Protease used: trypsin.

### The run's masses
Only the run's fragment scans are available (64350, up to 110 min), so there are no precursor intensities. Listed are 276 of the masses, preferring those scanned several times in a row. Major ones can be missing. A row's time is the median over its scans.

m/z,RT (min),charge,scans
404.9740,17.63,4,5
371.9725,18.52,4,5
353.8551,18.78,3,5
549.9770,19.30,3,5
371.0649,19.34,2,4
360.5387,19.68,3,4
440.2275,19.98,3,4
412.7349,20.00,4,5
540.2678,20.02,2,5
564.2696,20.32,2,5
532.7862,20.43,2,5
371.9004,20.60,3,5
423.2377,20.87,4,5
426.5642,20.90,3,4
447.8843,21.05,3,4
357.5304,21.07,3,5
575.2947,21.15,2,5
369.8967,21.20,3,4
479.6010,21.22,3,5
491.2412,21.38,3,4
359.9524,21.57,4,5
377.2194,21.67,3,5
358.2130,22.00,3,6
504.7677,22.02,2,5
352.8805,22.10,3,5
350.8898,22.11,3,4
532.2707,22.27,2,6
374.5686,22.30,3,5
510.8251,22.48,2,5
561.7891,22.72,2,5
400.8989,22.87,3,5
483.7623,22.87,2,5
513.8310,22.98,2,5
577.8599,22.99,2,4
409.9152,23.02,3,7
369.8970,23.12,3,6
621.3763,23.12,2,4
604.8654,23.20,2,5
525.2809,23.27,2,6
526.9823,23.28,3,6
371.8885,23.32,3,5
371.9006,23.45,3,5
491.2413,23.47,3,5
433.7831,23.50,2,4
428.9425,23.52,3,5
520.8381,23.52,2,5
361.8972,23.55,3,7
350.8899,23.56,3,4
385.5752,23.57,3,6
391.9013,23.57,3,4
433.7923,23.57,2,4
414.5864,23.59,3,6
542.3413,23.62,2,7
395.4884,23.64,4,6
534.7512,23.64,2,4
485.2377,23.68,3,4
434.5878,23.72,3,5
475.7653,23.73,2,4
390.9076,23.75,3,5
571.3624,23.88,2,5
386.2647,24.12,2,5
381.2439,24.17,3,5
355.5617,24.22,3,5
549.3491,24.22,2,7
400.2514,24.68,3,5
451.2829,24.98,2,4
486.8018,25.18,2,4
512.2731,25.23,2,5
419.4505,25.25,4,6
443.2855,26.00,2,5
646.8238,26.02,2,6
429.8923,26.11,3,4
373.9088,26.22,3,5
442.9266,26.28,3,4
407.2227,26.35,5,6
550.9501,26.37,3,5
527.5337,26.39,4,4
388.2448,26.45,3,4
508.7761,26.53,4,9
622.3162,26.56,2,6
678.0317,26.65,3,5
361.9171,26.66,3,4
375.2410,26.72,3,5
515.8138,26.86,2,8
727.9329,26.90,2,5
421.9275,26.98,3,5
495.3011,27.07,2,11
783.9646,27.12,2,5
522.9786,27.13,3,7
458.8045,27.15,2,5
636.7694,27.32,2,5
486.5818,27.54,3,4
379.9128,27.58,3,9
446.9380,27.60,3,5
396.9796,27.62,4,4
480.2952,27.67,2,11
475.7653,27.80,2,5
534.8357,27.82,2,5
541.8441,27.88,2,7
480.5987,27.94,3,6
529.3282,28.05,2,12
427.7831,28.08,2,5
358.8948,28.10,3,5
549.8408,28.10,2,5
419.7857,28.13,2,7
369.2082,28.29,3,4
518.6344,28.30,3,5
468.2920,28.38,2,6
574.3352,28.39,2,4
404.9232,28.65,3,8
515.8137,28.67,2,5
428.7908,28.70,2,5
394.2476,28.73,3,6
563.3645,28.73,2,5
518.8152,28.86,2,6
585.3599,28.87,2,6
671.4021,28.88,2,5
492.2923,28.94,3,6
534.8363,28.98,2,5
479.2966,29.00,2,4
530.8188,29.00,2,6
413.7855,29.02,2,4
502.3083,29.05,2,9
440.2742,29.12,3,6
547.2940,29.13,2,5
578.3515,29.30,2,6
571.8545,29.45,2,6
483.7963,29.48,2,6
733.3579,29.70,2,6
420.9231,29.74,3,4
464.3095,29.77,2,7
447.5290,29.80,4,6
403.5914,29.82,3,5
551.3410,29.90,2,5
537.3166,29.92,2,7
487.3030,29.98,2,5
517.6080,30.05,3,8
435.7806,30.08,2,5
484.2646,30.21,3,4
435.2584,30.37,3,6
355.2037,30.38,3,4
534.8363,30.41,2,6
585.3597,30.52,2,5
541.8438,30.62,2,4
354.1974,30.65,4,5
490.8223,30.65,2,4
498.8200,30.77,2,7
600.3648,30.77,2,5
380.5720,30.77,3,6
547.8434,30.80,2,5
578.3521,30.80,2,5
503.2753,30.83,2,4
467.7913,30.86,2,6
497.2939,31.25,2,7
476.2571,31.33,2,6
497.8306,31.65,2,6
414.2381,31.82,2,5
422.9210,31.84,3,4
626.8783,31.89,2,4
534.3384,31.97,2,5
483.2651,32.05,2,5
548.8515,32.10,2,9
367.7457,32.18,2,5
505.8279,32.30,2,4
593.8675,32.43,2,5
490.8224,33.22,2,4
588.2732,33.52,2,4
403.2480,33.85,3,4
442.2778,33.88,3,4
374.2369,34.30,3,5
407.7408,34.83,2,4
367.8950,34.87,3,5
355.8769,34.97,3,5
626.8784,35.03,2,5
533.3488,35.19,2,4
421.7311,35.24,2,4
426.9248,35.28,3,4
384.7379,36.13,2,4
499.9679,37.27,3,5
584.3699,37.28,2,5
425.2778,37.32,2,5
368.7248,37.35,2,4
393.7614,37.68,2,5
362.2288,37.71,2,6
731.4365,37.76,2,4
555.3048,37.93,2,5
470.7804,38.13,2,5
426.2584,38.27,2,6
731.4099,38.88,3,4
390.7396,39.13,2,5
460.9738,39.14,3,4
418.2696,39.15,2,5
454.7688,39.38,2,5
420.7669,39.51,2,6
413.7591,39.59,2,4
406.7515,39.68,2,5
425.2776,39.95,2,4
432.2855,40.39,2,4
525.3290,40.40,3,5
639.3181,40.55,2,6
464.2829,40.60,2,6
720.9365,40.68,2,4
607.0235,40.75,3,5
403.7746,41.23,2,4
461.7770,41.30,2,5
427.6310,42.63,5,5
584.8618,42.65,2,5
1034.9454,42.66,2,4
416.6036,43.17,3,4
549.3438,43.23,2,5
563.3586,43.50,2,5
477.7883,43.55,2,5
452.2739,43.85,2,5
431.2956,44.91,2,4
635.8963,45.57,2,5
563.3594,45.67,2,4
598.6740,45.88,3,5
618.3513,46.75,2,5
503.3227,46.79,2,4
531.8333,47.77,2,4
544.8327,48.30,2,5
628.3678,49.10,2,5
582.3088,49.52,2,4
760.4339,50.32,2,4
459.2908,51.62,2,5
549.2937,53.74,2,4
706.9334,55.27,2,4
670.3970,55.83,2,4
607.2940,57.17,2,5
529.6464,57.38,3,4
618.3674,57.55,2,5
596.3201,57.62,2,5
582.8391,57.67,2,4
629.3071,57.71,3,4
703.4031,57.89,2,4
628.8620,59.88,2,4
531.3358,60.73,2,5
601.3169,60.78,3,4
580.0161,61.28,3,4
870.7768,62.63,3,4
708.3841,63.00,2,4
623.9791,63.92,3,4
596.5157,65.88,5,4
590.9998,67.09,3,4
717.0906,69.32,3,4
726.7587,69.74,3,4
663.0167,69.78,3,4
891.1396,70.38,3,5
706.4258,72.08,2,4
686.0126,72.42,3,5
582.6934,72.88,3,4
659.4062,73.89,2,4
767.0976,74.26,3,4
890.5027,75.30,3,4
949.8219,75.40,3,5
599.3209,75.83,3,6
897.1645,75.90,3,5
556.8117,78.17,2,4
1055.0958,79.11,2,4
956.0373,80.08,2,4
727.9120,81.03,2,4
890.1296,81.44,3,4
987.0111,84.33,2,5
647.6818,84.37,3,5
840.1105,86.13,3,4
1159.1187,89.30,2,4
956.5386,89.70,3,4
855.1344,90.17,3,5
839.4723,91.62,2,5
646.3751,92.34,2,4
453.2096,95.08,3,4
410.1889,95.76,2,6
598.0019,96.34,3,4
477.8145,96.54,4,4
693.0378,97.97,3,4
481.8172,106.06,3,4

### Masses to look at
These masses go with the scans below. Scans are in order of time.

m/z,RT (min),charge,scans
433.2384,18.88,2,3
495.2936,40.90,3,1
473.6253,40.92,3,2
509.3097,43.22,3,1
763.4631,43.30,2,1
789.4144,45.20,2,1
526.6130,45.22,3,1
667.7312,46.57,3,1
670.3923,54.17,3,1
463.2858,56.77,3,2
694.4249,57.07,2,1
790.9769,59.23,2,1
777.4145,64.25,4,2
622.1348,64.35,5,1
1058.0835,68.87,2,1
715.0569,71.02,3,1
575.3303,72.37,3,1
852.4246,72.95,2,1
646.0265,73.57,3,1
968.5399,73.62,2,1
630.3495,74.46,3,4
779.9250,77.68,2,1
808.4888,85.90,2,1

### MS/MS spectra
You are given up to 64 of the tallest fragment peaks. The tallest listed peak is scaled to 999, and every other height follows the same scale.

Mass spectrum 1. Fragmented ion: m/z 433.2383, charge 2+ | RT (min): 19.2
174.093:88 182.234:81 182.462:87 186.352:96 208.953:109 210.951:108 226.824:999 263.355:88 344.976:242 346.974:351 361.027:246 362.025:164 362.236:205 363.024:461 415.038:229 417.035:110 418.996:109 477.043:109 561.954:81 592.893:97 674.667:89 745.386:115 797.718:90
ID: no confident match

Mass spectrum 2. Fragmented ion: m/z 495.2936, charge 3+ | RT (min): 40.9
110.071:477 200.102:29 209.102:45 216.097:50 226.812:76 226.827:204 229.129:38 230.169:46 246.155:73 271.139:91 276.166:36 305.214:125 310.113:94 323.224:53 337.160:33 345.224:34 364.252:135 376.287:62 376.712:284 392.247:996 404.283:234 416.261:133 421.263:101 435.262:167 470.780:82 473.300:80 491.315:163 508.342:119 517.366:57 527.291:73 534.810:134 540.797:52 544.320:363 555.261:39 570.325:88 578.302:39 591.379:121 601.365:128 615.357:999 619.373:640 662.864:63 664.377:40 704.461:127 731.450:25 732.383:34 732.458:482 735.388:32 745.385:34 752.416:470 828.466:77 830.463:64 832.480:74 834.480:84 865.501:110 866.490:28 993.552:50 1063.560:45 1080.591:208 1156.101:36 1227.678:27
ID: [+304.2071]-VSQLHAQAVAR, confident, 99%
Peak assignments:
110.07,immonium H
200.10,int. AQ
209.10,int. HA
216.10,int. SQ
229.13,y2-NH3
246.16,y2
271.14,int. AQA
305.21,cleaved tag
337.16,int. HAQ
345.22,y3
376.29,a1
376.71,y7(2+)
404.28,b1
416.26,y4
435.26,b5(2+)
470.78,b6(2+)
473.30,b2-H2O
491.32,b2
527.29,y5-NH3
534.81,b7(2+)
540.80,y10(2+)
544.32,y5
570.33,b8(2+)
591.38,a3
601.37,b3-H2O
615.36,y6
619.37,b3
704.46,a4
732.46,b4
735.39,y7-NH3
752.42,y7
865.50,y8
993.55,y9
1063.56,y10-NH3
1080.59,y10

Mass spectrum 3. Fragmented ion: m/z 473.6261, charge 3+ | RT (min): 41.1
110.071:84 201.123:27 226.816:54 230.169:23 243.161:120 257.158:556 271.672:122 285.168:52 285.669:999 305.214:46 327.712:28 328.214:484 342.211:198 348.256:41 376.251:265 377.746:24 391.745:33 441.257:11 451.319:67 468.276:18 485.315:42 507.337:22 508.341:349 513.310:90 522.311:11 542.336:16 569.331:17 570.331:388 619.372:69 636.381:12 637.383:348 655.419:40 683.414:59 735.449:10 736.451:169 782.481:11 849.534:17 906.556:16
ID: [+304.2071]-AHGIVEGK[+304.2071], confident, 99%
Peak assignments:
110.07,immonium H
257.16,b2(2+)
285.67,b3(2+)
305.21,cleaved tag
342.21,b4(2+)
348.26,a1
376.25,b1
391.75,b5(2+)
451.32,y1
485.32,a2
508.34,y2
513.31,b2
522.31,y7(2+)
542.34,a3
570.33,b3
619.37,y3-H2O
637.38,y3
655.42,a4
683.41,b4
736.45,y4
782.48,b5
849.53,y5
906.56,y6

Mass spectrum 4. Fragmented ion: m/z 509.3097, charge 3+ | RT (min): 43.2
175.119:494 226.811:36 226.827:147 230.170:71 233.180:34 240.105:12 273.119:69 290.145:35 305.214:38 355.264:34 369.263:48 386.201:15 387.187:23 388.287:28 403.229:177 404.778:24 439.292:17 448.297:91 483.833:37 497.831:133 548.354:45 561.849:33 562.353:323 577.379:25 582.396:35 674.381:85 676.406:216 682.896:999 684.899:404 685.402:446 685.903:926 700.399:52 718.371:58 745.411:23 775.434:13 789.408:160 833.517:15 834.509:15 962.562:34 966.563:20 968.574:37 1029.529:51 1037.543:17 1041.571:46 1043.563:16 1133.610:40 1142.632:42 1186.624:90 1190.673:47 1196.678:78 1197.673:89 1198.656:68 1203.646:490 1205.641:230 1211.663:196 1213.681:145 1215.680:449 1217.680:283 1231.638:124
ID: [+304.2071]-K[+304.2071]ASVEIDR, confident, 99%
Peak assignments:
175.12,y1
273.12,y2-NH3
290.15,y2
305.21,cleaved tag
369.26,b1(2+)
386.20,y3-NH3
387.19,int. ASVE
403.23,y3
404.78,b2(2+)
439.29,b3-H2O(2+)
448.30,b3(2+)
497.83,b4(2+)
562.35,b5(2+)
676.41,b7(2+)
718.37,y6
789.41,y7

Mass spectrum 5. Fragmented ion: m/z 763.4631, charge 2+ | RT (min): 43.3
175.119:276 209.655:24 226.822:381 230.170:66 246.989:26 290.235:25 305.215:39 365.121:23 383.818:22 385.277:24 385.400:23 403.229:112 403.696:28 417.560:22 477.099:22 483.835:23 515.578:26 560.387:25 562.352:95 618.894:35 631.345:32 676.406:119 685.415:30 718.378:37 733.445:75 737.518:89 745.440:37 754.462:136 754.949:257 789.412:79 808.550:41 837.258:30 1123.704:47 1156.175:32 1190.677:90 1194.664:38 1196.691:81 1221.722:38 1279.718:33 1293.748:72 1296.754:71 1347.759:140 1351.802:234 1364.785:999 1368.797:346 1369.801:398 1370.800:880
Same neutral mass as scan 4, at another charge and at about the same time. Recurring here: that scan's b5(2+), b7(2+), y1, y3, y6 and y7.
ID: [+304.2071]-K[+304.2071]ASVEIDR, confident, 99%
Peak assignments:
175.12,y1
305.22,cleaved tag
403.23,y3
562.35,b5(2+)
618.89,b6(2+)
631.35,y5
676.41,b7(2+)
718.38,y6
737.52,b1
754.46,precursor-H2O(2+)
754.95,precursor-NH3(2+)
789.41,y7
808.55,b2
1123.70,b5
1351.80,b7

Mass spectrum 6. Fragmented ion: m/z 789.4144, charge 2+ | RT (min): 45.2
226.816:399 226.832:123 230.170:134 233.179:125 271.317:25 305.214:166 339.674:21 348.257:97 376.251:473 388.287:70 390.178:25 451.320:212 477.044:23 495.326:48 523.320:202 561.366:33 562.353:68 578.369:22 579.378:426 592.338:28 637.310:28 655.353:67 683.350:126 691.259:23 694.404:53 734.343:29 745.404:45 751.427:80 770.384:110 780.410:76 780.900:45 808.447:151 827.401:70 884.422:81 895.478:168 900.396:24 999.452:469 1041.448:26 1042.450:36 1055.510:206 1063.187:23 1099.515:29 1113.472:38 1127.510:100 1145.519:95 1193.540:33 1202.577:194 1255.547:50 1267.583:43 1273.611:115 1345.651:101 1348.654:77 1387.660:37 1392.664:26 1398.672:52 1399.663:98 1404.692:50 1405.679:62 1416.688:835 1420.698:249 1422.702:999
ID: [+304.2071]-AFC[+57.0215]SGGDQK[+304.2071], confident, 99%
Peak assignments:
305.21,cleaved tag
348.26,a1
376.25,b1
451.32,y1
495.33,a2
523.32,b2
561.37,y2-H2O
562.35,y2-NH3
579.38,y2
655.35,a3
683.35,b3
694.40,y3
751.43,y4
770.38,b4
780.41,precursor-H2O(2+)
780.90,precursor-NH3(2+)
808.45,y5
827.40,b5
884.42,b6
895.48,y6
999.45,b7
1055.51,y7
1099.52,a8
1127.51,b8
1202.58,y8

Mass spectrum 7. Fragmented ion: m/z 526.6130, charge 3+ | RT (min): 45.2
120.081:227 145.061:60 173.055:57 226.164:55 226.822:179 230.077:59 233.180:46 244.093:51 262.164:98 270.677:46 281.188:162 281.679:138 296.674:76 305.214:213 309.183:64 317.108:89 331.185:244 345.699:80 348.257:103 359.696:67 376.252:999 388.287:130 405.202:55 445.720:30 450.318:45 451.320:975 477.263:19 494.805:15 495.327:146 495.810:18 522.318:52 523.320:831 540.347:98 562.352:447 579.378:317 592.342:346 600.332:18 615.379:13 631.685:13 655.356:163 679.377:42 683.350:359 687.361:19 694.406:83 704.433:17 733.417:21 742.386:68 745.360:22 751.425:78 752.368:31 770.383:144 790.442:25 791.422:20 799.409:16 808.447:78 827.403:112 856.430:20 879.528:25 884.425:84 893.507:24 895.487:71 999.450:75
Same neutral mass as scan 6, at another charge and at about the same time. The peaks in common include that scan's b6, b7, y1, y2, y3, y4, y5 and y6.
ID: [+304.2071]-AFC[+57.0215]SGGDQK[+304.2071], confident, 99%
Peak assignments:
120.08,immonium F
145.06,int. SG
173.06,int. GD
226.16,y1(2+)
230.08,int. GGD
244.09,int. DQ
281.68,y2-NH3(2+)
305.21,cleaved tag
317.11,int. SGGD
348.26,a1
376.25,b1
451.32,y1
495.33,a2
523.32,b2
562.35,y2-NH3
579.38,y2
655.36,a3
683.35,b3
694.41,y3
733.42,y4-H2O
742.39,a4
751.43,y4
752.37,b4-H2O
770.38,b4
790.44,y5-H2O
791.42,y5-NH3
799.41,a5
808.45,y5
827.40,b5
856.43,a6
884.43,b6
895.49,y6
999.45,b7

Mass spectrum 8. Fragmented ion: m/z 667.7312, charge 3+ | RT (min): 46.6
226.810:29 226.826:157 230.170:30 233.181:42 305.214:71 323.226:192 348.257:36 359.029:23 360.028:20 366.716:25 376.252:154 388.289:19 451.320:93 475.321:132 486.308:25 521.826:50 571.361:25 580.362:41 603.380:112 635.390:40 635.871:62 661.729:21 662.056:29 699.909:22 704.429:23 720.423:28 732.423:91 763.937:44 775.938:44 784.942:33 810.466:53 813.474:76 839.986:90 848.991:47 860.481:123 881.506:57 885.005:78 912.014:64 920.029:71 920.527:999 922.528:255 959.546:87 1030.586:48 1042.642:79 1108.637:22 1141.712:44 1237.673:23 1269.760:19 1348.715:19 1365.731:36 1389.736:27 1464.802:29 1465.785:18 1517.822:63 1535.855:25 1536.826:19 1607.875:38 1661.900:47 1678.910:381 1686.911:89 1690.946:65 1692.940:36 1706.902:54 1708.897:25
ID: [+304.2071]-ARAEK[+304.2071]AADEK[+304.2071], leaning, 80%
Peak assignments:
305.21,cleaved tag
348.26,a1
366.72,b4(2+)
376.25,b1
451.32,y1
580.36,y2
603.38,b3
635.39,y6(2+)
661.73,precursor-H2O(3+)
662.06,precursor-NH3(3+)
699.91,y7(2+)
732.42,b4
775.94,b9(2+)
813.47,y9(2+)
1269.76,y6

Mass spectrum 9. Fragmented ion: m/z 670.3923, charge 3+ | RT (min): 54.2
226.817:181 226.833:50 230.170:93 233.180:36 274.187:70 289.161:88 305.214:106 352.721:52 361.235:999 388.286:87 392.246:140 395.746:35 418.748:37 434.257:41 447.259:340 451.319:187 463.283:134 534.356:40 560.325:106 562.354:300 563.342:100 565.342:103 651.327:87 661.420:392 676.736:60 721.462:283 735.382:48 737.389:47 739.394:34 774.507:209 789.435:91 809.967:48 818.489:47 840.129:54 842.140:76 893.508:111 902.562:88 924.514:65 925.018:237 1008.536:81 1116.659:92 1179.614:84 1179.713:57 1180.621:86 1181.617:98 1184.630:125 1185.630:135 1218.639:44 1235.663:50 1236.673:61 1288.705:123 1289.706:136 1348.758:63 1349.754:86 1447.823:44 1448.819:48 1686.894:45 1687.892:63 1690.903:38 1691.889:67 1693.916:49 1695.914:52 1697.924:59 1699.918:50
ID: [+304.2071]-SAVVIQVDGN[+0.9840]NRK[+304.2071], confident, 99%
Peak assignments:
305.21,cleaved tag
352.72,y3-NH3(2+)
361.24,y3(2+)
392.25,b1
418.75,y4(2+)
447.26,y5(2+)
451.32,y1
463.28,b2
534.36,a3
562.35,b3
661.42,b4
721.46,y3
774.51,b5
893.51,y5
902.56,b6
1008.54,y6
1116.66,b8
1218.64,y8-NH3
1235.66,y8
1236.67,y8 M+1
1288.71,b10
1289.71,b10 M+1
1348.76,y9
1349.75,y9 M+1
1447.82,y10
1448.82,y10 M+1

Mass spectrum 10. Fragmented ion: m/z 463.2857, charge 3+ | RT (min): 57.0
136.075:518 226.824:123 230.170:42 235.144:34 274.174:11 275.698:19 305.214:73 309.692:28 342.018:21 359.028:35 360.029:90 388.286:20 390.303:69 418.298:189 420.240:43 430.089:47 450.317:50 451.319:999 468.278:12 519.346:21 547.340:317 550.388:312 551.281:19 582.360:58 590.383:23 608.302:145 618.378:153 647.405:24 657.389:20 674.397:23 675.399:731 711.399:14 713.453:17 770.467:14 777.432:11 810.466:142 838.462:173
ID: [+304.2071]-IEAGYVK[+304.2071], confident, 99%
Peak assignments:
136.08,immonium Y
275.70,y2(2+)
305.21,cleaved tag
390.30,a1
418.30,b1
451.32,y1
519.35,a2
547.34,b2
550.39,y2
590.38,a3
618.38,b3
647.41,a4
657.39,b4-H2O
675.40,b4
713.45,y3
770.47,y4
810.47,a5
838.46,b5

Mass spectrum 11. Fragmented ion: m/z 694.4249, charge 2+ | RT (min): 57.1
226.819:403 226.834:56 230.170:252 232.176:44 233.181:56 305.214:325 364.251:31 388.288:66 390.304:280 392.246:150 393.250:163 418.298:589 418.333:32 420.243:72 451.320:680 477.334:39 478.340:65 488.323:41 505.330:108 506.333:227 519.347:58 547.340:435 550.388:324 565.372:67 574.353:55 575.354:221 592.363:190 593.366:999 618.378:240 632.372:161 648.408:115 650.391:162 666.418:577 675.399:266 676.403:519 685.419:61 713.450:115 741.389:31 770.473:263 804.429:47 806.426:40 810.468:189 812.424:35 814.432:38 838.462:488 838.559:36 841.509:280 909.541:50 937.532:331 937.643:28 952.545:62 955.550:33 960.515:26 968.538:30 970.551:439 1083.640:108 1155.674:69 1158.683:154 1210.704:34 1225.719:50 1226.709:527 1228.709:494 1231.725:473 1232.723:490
The same neutral mass as scan 10, in a different charge state and at about the same time. Shared peaks include that scan's b2, b3, b4, b5, y1, y2, y3 and y4.
ID: [+304.2071]-IEAGYVK[+304.2071], confident, 99%
Peak assignments:
305.21,cleaved tag
390.30,a1
418.30,b1
451.32,y1
519.35,a2
547.34,b2
550.39,y2
618.38,b3
675.40,b4
685.42,precursor-H2O(2+)
713.45,y3
770.47,y4
810.47,a5
838.46,b5
841.51,y5
909.54,a6
937.53,b6
952.55,y6-H2O
970.55,y6

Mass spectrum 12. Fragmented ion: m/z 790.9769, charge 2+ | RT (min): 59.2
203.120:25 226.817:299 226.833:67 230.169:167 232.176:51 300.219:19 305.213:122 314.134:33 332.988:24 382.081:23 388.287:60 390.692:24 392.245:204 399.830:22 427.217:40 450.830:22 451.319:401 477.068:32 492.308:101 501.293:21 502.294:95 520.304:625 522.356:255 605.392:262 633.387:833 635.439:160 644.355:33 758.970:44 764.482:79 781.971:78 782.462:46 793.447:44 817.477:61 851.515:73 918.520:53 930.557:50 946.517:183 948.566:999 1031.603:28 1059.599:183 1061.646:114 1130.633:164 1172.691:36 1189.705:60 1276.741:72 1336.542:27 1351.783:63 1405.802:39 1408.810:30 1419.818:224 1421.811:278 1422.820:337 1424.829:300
ID: [+304.2071]-SQLPSELAK[+304.2071], confident, 99%
Peak assignments:
305.21,cleaved tag
314.13,int. PSE
392.25,b1
427.22,int. LPSE
451.32,y1
492.31,a2
502.29,b2-H2O
520.30,b2
522.36,y2
605.39,a3
633.39,b3
635.44,y3
764.48,y4
781.97,precursor-H2O(2+)
782.46,precursor-NH3(2+)
817.48,b5
851.52,y5
918.52,a6
930.56,y6-H2O
946.52,b6
948.57,y6
1031.60,a7
1059.60,b7
1061.65,y7
1130.63,b8
1172.69,y8-NH3
1189.71,y8

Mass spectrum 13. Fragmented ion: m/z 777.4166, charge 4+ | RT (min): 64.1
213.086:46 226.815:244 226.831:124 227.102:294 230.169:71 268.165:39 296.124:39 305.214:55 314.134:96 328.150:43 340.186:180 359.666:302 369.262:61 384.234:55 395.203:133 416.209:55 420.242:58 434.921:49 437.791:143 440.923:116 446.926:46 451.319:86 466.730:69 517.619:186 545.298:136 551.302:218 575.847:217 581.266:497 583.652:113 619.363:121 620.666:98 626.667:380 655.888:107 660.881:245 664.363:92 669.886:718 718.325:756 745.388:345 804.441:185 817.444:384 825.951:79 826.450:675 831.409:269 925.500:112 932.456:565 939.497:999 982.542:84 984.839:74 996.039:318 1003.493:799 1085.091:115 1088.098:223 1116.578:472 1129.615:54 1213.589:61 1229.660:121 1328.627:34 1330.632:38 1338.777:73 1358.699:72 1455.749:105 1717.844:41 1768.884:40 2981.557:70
ID: [+304.2071]-K[+304.2071]HFESTPDTPEIIATIHGEGYR, confident, 99%
Peak assignments:
213.09,int. PD
227.10,int. PE
296.12,int. TPD-H2O
305.21,cleaved tag
314.13,int. TPD
328.15,int. TPE
340.19,int. PEI
359.67,y6(2+)
369.26,b1(2+)
384.23,b4(3+)
395.20,y3
416.21,y7(2+)
437.79,b2(2+)
446.93,b6(3+)
466.73,y8(2+)
517.62,b8(3+)
551.30,b9(3+)
575.85,b4(2+)
581.27,y5
583.65,b10(3+)
619.36,b5(2+)
626.67,b11(3+)
660.88,b6-H2O(2+)
664.36,b12(3+)
669.89,b6(2+)
718.33,y6
817.44,b9-H2O(2+)
826.45,b9(2+)
831.41,y7
932.46,y8
939.50,b11(2+)
996.04,b12(2+)
1003.49,y9
1088.10,b14(2+)
1116.58,y10
1129.62,b15-H2O(2+)
1229.66,y11
1358.70,y12
1455.75,y13
1768.88,y16

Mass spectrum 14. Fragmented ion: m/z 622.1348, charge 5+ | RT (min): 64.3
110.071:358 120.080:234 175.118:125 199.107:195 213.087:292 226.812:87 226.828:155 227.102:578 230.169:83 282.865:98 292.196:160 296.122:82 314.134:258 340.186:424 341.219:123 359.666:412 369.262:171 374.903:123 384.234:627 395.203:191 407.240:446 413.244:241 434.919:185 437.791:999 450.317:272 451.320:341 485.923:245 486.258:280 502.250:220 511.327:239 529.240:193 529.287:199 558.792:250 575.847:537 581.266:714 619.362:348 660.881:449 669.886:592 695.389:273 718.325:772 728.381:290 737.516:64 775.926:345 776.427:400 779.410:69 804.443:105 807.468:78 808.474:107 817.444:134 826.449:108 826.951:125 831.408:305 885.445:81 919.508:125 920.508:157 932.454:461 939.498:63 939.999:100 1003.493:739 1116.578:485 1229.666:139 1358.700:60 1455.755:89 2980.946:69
The same neutral mass as scan 13, at another charge and at about the same time. The peaks in common include that scan's y6(2+), y7, y8, y9, y10, y11, y12 and y13.
ID: [+304.2071]-K[+304.2071]HFESTPDTPEIIATIHGEGYR, confident, 99%
Peak assignments:
110.07,immonium H
120.08,immonium F
175.12,y1
199.11,int. TP
213.09,int. PD
227.10,int. PE
292.20,b2(3+)
296.12,int. TPD-H2O
314.13,int. TPD
340.19,int. PEI
341.22,b3(3+)
359.67,y6(2+)
369.26,b1(2+)
384.23,b4(3+)
395.20,y3
413.24,b5(3+)
437.79,b2(2+)
485.92,y13(3+)
486.26,y13(3+) M+1
502.25,y9(2+)
511.33,b3(2+)
558.79,y10(2+)
575.85,b4(2+)
581.27,y5
619.36,b5(2+)
660.88,b6-H2O(2+)
669.89,b6(2+)
718.33,y6
728.38,y13(2+)
737.52,b1
775.93,b8(2+)
776.43,b8(2+) M+1
817.44,b9-H2O(2+)
826.45,b9(2+)
826.95,b9(2+) M+1
831.41,y7
932.45,y8
939.50,b11(2+)
940.00,b11(2+) M+1
1003.49,y9
1116.58,y10
1229.67,y11
1358.70,y12
1455.76,y13

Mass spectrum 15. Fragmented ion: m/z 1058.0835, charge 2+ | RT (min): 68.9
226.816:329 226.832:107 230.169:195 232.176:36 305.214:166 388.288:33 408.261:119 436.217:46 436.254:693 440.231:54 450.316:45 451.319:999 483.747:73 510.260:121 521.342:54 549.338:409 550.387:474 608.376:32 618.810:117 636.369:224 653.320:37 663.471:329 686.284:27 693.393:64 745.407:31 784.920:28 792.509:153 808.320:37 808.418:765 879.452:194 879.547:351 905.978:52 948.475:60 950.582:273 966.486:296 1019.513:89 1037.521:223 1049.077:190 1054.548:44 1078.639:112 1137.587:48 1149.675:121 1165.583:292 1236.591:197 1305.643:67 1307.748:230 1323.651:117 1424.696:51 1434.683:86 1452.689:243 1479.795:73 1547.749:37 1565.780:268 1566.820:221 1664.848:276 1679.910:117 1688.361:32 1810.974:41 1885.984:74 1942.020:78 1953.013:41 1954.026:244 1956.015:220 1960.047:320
ID: [+304.2071]-MLSGDASAQASELVK[+304.2071], confident, 99%
Peak assignments:
305.21,cleaved tag
408.26,a1
436.25,b1
451.32,y1
521.34,a2
549.34,b2
550.39,y2
608.38,a3
636.37,b3
663.47,y3
693.39,b4
792.51,y4
808.42,b5
879.45,b6
879.55,y5
948.48,b7-H2O
950.58,y6
966.49,b7
1019.51,b8-H2O
1037.52,b8
1049.08,precursor-H2O(2+)
1078.64,y7
1137.59,a9
1149.68,y8
1165.58,b9
1305.64,b11-H2O
1307.75,y10
1323.65,b11
1424.70,a12
1434.68,b12-H2O
1452.69,b12
1479.80,y12
1565.78,b13
1566.82,y13
1664.85,b14
1679.91,y14

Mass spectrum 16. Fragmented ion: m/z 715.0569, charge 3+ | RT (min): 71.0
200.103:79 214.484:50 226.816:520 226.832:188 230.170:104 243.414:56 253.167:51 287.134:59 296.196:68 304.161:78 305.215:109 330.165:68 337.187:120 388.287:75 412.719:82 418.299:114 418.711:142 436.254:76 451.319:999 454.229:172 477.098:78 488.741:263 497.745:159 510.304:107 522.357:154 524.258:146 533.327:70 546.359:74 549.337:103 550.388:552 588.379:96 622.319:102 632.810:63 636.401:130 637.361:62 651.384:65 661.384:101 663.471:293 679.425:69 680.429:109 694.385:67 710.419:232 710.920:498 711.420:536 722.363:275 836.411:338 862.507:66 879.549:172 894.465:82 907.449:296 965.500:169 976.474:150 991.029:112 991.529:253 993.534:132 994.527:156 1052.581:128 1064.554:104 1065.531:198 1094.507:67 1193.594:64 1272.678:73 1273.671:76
Relative to scan 15, this peptide measures about 28.00 Da heavier. Recurring here: that scan's b1, b2, y1, y2, y3 and y5. Shifted by that mass: scan 15's b5 to 836.41, b6 to 907.45, b8 to 1065.53.
ID: [+304.2071]-MLS[+27.9949]GDASAQASELVK[+304.2071], fairly confident, 85%
Peak assignments:
287.13,int. SAQ
305.22,cleaved tag
330.17,int. SEL
436.25,b1
451.32,y1
549.34,b2
550.39,y2
663.47,y3
836.41,b5
879.55,y5
907.45,b6
976.47,b7-H2O
1065.53,b8

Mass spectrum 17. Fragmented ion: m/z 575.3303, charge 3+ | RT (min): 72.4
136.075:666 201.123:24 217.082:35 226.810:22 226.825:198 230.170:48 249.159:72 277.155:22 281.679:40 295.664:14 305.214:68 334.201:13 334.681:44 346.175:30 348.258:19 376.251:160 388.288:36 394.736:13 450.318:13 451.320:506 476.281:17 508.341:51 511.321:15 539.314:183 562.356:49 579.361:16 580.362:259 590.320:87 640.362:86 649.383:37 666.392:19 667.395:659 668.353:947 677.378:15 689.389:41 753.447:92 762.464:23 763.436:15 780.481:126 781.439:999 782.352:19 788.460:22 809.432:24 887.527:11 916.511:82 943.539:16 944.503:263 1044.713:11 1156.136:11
ID: [+304.2071]-AYELYLSEK[+304.2071], confident, 99%
Peak assignments:
136.08,immonium Y
201.12,int. LS
217.08,int. SE
249.16,int. LY-CO
277.16,int. LY
281.68,y2-H2O(2+)
305.21,cleaved tag
334.20,y3(2+)
348.26,a1
376.25,b1
451.32,y1
511.32,a2
539.31,b2
562.36,y2-H2O
580.36,y2
640.36,a3
649.38,y3-H2O
667.40,y3
668.35,b3
753.45,a4
762.46,y4-H2O
763.44,b4-H2O
780.48,y4
781.44,b4
916.51,a5
943.54,y5
944.50,b5

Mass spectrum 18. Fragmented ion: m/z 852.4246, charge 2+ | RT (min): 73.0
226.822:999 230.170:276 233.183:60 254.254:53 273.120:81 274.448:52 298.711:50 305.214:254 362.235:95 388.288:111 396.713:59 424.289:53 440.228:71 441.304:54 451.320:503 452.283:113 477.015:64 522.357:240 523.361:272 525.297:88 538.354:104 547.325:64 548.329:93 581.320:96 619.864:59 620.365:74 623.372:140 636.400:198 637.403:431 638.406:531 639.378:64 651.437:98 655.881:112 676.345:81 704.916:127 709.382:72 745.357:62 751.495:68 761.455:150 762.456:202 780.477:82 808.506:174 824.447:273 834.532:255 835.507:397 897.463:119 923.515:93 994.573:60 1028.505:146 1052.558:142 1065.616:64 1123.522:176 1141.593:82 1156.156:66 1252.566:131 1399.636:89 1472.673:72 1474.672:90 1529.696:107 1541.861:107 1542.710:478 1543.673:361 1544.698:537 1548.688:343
ID: [+304.2071]-FEQTSMLAAMDR, fairly confident, 90%
Peak assignments:
273.12,y2-NH3
305.21,cleaved tag
424.29,a1
452.28,b1
581.32,b2
676.35,y6
709.38,b3
897.46,b5
1028.51,b6
1123.52,y10
1141.59,b7
1252.57,y11
Likely interfering peptide: [+304.2071]-GYLADVELSK[+304.2071] (2+), giving y1 451.32, b2 525.30, y2 538.35, y3 651.44, y4 780.48, b5 824.45, b6 923.52, y6 994.57, b7 1052.56, y7 1065.62

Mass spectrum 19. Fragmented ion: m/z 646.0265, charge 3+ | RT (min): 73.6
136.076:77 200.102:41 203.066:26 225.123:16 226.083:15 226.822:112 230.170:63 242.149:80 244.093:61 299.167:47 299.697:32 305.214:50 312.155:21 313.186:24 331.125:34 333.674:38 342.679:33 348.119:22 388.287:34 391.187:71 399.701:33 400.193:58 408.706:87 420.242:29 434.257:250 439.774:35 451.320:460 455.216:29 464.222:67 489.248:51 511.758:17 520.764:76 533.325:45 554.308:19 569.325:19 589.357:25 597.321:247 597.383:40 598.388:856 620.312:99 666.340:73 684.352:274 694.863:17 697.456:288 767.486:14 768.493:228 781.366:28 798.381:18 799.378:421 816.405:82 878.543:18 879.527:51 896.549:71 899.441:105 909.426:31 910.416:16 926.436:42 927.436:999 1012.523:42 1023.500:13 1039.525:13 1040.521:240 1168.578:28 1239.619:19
ID: [+304.2071]-EYSDQIQAVFK[+304.2071], confident, 99%
Peak assignments:
136.08,immonium Y
200.10,int. QA
203.07,int. SD
242.15,int. QI
244.09,int. DQ
299.70,y2(2+)
305.21,cleaved tag
313.19,int. IQA
331.13,int. SDQ
434.26,b1
451.32,y1
569.33,a2
597.32,b2
598.39,y2
666.34,b3-H2O
684.35,b3
697.46,y3
768.49,y4
781.37,b4-H2O
799.38,b4
879.53,y5-NH3
896.55,y5
899.44,a5
909.43,b5-H2O
910.42,b5-NH3
927.44,b5
1012.52,a6
1023.50,b6-NH3
1040.52,b6
1168.58,b7
1239.62,b8

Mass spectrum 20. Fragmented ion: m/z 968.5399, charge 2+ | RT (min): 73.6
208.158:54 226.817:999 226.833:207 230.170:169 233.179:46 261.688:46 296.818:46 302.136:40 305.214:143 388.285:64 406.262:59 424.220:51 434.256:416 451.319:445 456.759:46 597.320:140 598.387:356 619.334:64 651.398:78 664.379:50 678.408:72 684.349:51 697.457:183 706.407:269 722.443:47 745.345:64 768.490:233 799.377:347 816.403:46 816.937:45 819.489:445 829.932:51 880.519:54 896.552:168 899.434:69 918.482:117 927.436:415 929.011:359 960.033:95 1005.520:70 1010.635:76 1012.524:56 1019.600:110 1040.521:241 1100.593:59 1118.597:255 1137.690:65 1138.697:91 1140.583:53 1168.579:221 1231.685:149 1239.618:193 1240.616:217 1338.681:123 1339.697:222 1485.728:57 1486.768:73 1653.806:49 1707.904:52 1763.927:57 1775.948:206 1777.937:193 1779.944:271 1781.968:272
Same neutral mass as scan 19, at another charge and at about the same time. Shared peaks include that scan's b6, b7, b8, y1, y2, y3, y4 and y5.
ID: [+304.2071]-EYSDQIQAVFK[+304.2071], confident, 99%
Peak assignments:
305.21,cleaved tag
406.26,a1
434.26,b1
451.32,y1
597.32,b2
598.39,y2
684.35,b3
697.46,y3
768.49,y4
799.38,b4
896.55,y5
927.44,b5
1012.52,a6
1040.52,b6
1137.69,y7
1138.70,y7 M+1
1140.58,a7
1168.58,b7
1239.62,b8
1240.62,b8 M+1
1338.68,b9

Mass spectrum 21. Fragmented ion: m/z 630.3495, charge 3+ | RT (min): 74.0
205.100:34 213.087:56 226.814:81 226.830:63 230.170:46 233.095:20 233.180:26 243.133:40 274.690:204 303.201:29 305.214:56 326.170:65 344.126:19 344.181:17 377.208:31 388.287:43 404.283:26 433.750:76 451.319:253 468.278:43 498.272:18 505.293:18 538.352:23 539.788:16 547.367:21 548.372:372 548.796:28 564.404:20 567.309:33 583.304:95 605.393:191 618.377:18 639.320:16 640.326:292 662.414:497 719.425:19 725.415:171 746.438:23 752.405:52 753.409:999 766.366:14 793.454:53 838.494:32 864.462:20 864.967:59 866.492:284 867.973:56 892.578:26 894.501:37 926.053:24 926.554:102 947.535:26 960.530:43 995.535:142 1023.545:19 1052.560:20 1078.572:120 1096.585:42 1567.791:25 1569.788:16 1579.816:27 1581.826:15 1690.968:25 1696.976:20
ID: [+304.2071]-YDGLIETMGGPK[+304.2071], confident, 99%
Peak assignments:
205.10,int. TM-CO
233.10,int. TM
243.13,int. IE
274.69,y2(2+)
303.20,y3(2+)
305.21,cleaved tag
326.17,int. IET-H2O
344.18,int. IET
451.32,y1
468.28,b1
548.37,y2
583.30,b2
605.39,y3
640.33,b3
662.41,y4
725.42,a4
753.41,b4
793.45,y5
838.49,a5
866.49,b5
894.50,y6
995.54,b6
1023.55,y7
1078.57,b7-H2O
1096.59,b7

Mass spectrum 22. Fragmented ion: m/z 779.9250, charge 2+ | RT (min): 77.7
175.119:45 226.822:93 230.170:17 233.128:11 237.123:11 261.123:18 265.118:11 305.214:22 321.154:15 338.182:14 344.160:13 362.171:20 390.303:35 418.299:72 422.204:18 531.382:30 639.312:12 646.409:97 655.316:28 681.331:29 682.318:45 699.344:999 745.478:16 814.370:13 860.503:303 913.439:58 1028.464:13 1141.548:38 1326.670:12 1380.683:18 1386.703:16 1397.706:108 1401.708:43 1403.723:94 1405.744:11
ID: [+304.2071]-LLDVDPYTYR, confident, 99%
Peak assignments:
175.12,y1
233.13,int. PY-CO
237.12,int. YT-CO
261.12,int. PY
265.12,int. YT
305.21,cleaved tag
321.15,y2-NH3
338.18,y2
344.16,int. PYT-H2O
362.17,int. PYT
390.30,a1
418.30,b1
422.20,y3-NH3
531.38,b2
646.41,b3
681.33,y5-H2O
682.32,y5-NH3
699.34,y5
745.48,b4
814.37,y6
860.50,b5
913.44,y7
1028.46,y8
1141.55,y9

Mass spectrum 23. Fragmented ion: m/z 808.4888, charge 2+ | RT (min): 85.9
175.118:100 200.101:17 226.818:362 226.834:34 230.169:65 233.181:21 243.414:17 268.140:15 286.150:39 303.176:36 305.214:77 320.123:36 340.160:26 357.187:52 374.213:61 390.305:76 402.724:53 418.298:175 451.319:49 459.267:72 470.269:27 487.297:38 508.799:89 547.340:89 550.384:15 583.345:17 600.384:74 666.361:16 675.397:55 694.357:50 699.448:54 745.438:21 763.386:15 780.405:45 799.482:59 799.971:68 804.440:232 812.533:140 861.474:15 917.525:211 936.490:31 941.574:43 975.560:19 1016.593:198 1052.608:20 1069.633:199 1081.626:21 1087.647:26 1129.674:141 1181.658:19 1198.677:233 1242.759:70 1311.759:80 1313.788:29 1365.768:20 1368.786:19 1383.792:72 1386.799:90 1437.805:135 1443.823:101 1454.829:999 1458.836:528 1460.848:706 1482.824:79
ID: [+304.2071]-LEQELVLLAQR, confident, 99%
Peak assignments:
175.12,y1
286.15,y2-NH3
303.18,y2
305.21,cleaved tag
357.19,y3-NH3
374.21,y3
390.31,a1
418.30,b1
470.27,y4-NH3
487.30,y4
547.34,b2
600.38,y5
675.40,b3
699.45,y6
799.48,precursor-H2O(2+)
799.97,precursor-NH3(2+)
804.44,b4
812.53,y7
917.53,b5
941.57,y8
1016.59,b6
1052.61,y9-NH3
1069.63,y9
1129.67,b7
1181.66,y10-NH3
1198.68,y10
1242.76,b8
1313.79,b9

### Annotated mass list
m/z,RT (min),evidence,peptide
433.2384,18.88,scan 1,unknown
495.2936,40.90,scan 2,[+304.2071]-VSQLHAQAVAR
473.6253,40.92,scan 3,[+304.2071]-AHGIVEGK[+304.2071]
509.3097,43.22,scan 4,[+304.2071]-K[+304.2071]ASVEIDR
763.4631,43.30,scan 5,[+304.2071]-K[+304.2071]ASVEIDR
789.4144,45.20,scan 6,[+304.2071]-AFC[+57.0215]SGGDQK[+304.2071]
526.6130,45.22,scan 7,[+304.2071]-AFC[+57.0215]SGGDQK[+304.2071]
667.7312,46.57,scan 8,[+304.2071]-ARAEK[+304.2071]AADEK[+304.2071] (uncertain)
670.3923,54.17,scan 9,[+304.2071]-SAVVIQVDGN[+0.9840]NRK[+304.2071]
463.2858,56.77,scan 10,[+304.2071]-IEAGYVK[+304.2071]
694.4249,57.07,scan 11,[+304.2071]-IEAGYVK[+304.2071]
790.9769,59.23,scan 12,[+304.2071]-SQLPSELAK[+304.2071]
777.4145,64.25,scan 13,[+304.2071]-K[+304.2071]HFESTPDTPEIIATIHGEGYR
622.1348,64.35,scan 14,[+304.2071]-K[+304.2071]HFESTPDTPEIIATIHGEGYR
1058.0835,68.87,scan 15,[+304.2071]-MLSGDASAQASELVK[+304.2071]
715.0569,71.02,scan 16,[+304.2071]-MLS[+27.9949]GDASAQASELVK[+304.2071]
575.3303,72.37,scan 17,[+304.2071]-AYELYLSEK[+304.2071]
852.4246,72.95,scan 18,[+304.2071]-FEQTSMLAAMDR
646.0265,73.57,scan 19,[+304.2071]-EYSDQIQAVFK[+304.2071]
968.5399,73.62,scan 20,[+304.2071]-EYSDQIQAVFK[+304.2071]
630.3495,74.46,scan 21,[+304.2071]-YDGLIETMGGPK[+304.2071]
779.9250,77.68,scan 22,[+304.2071]-LLDVDPYTYR
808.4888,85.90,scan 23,[+304.2071]-LEQELVLLAQR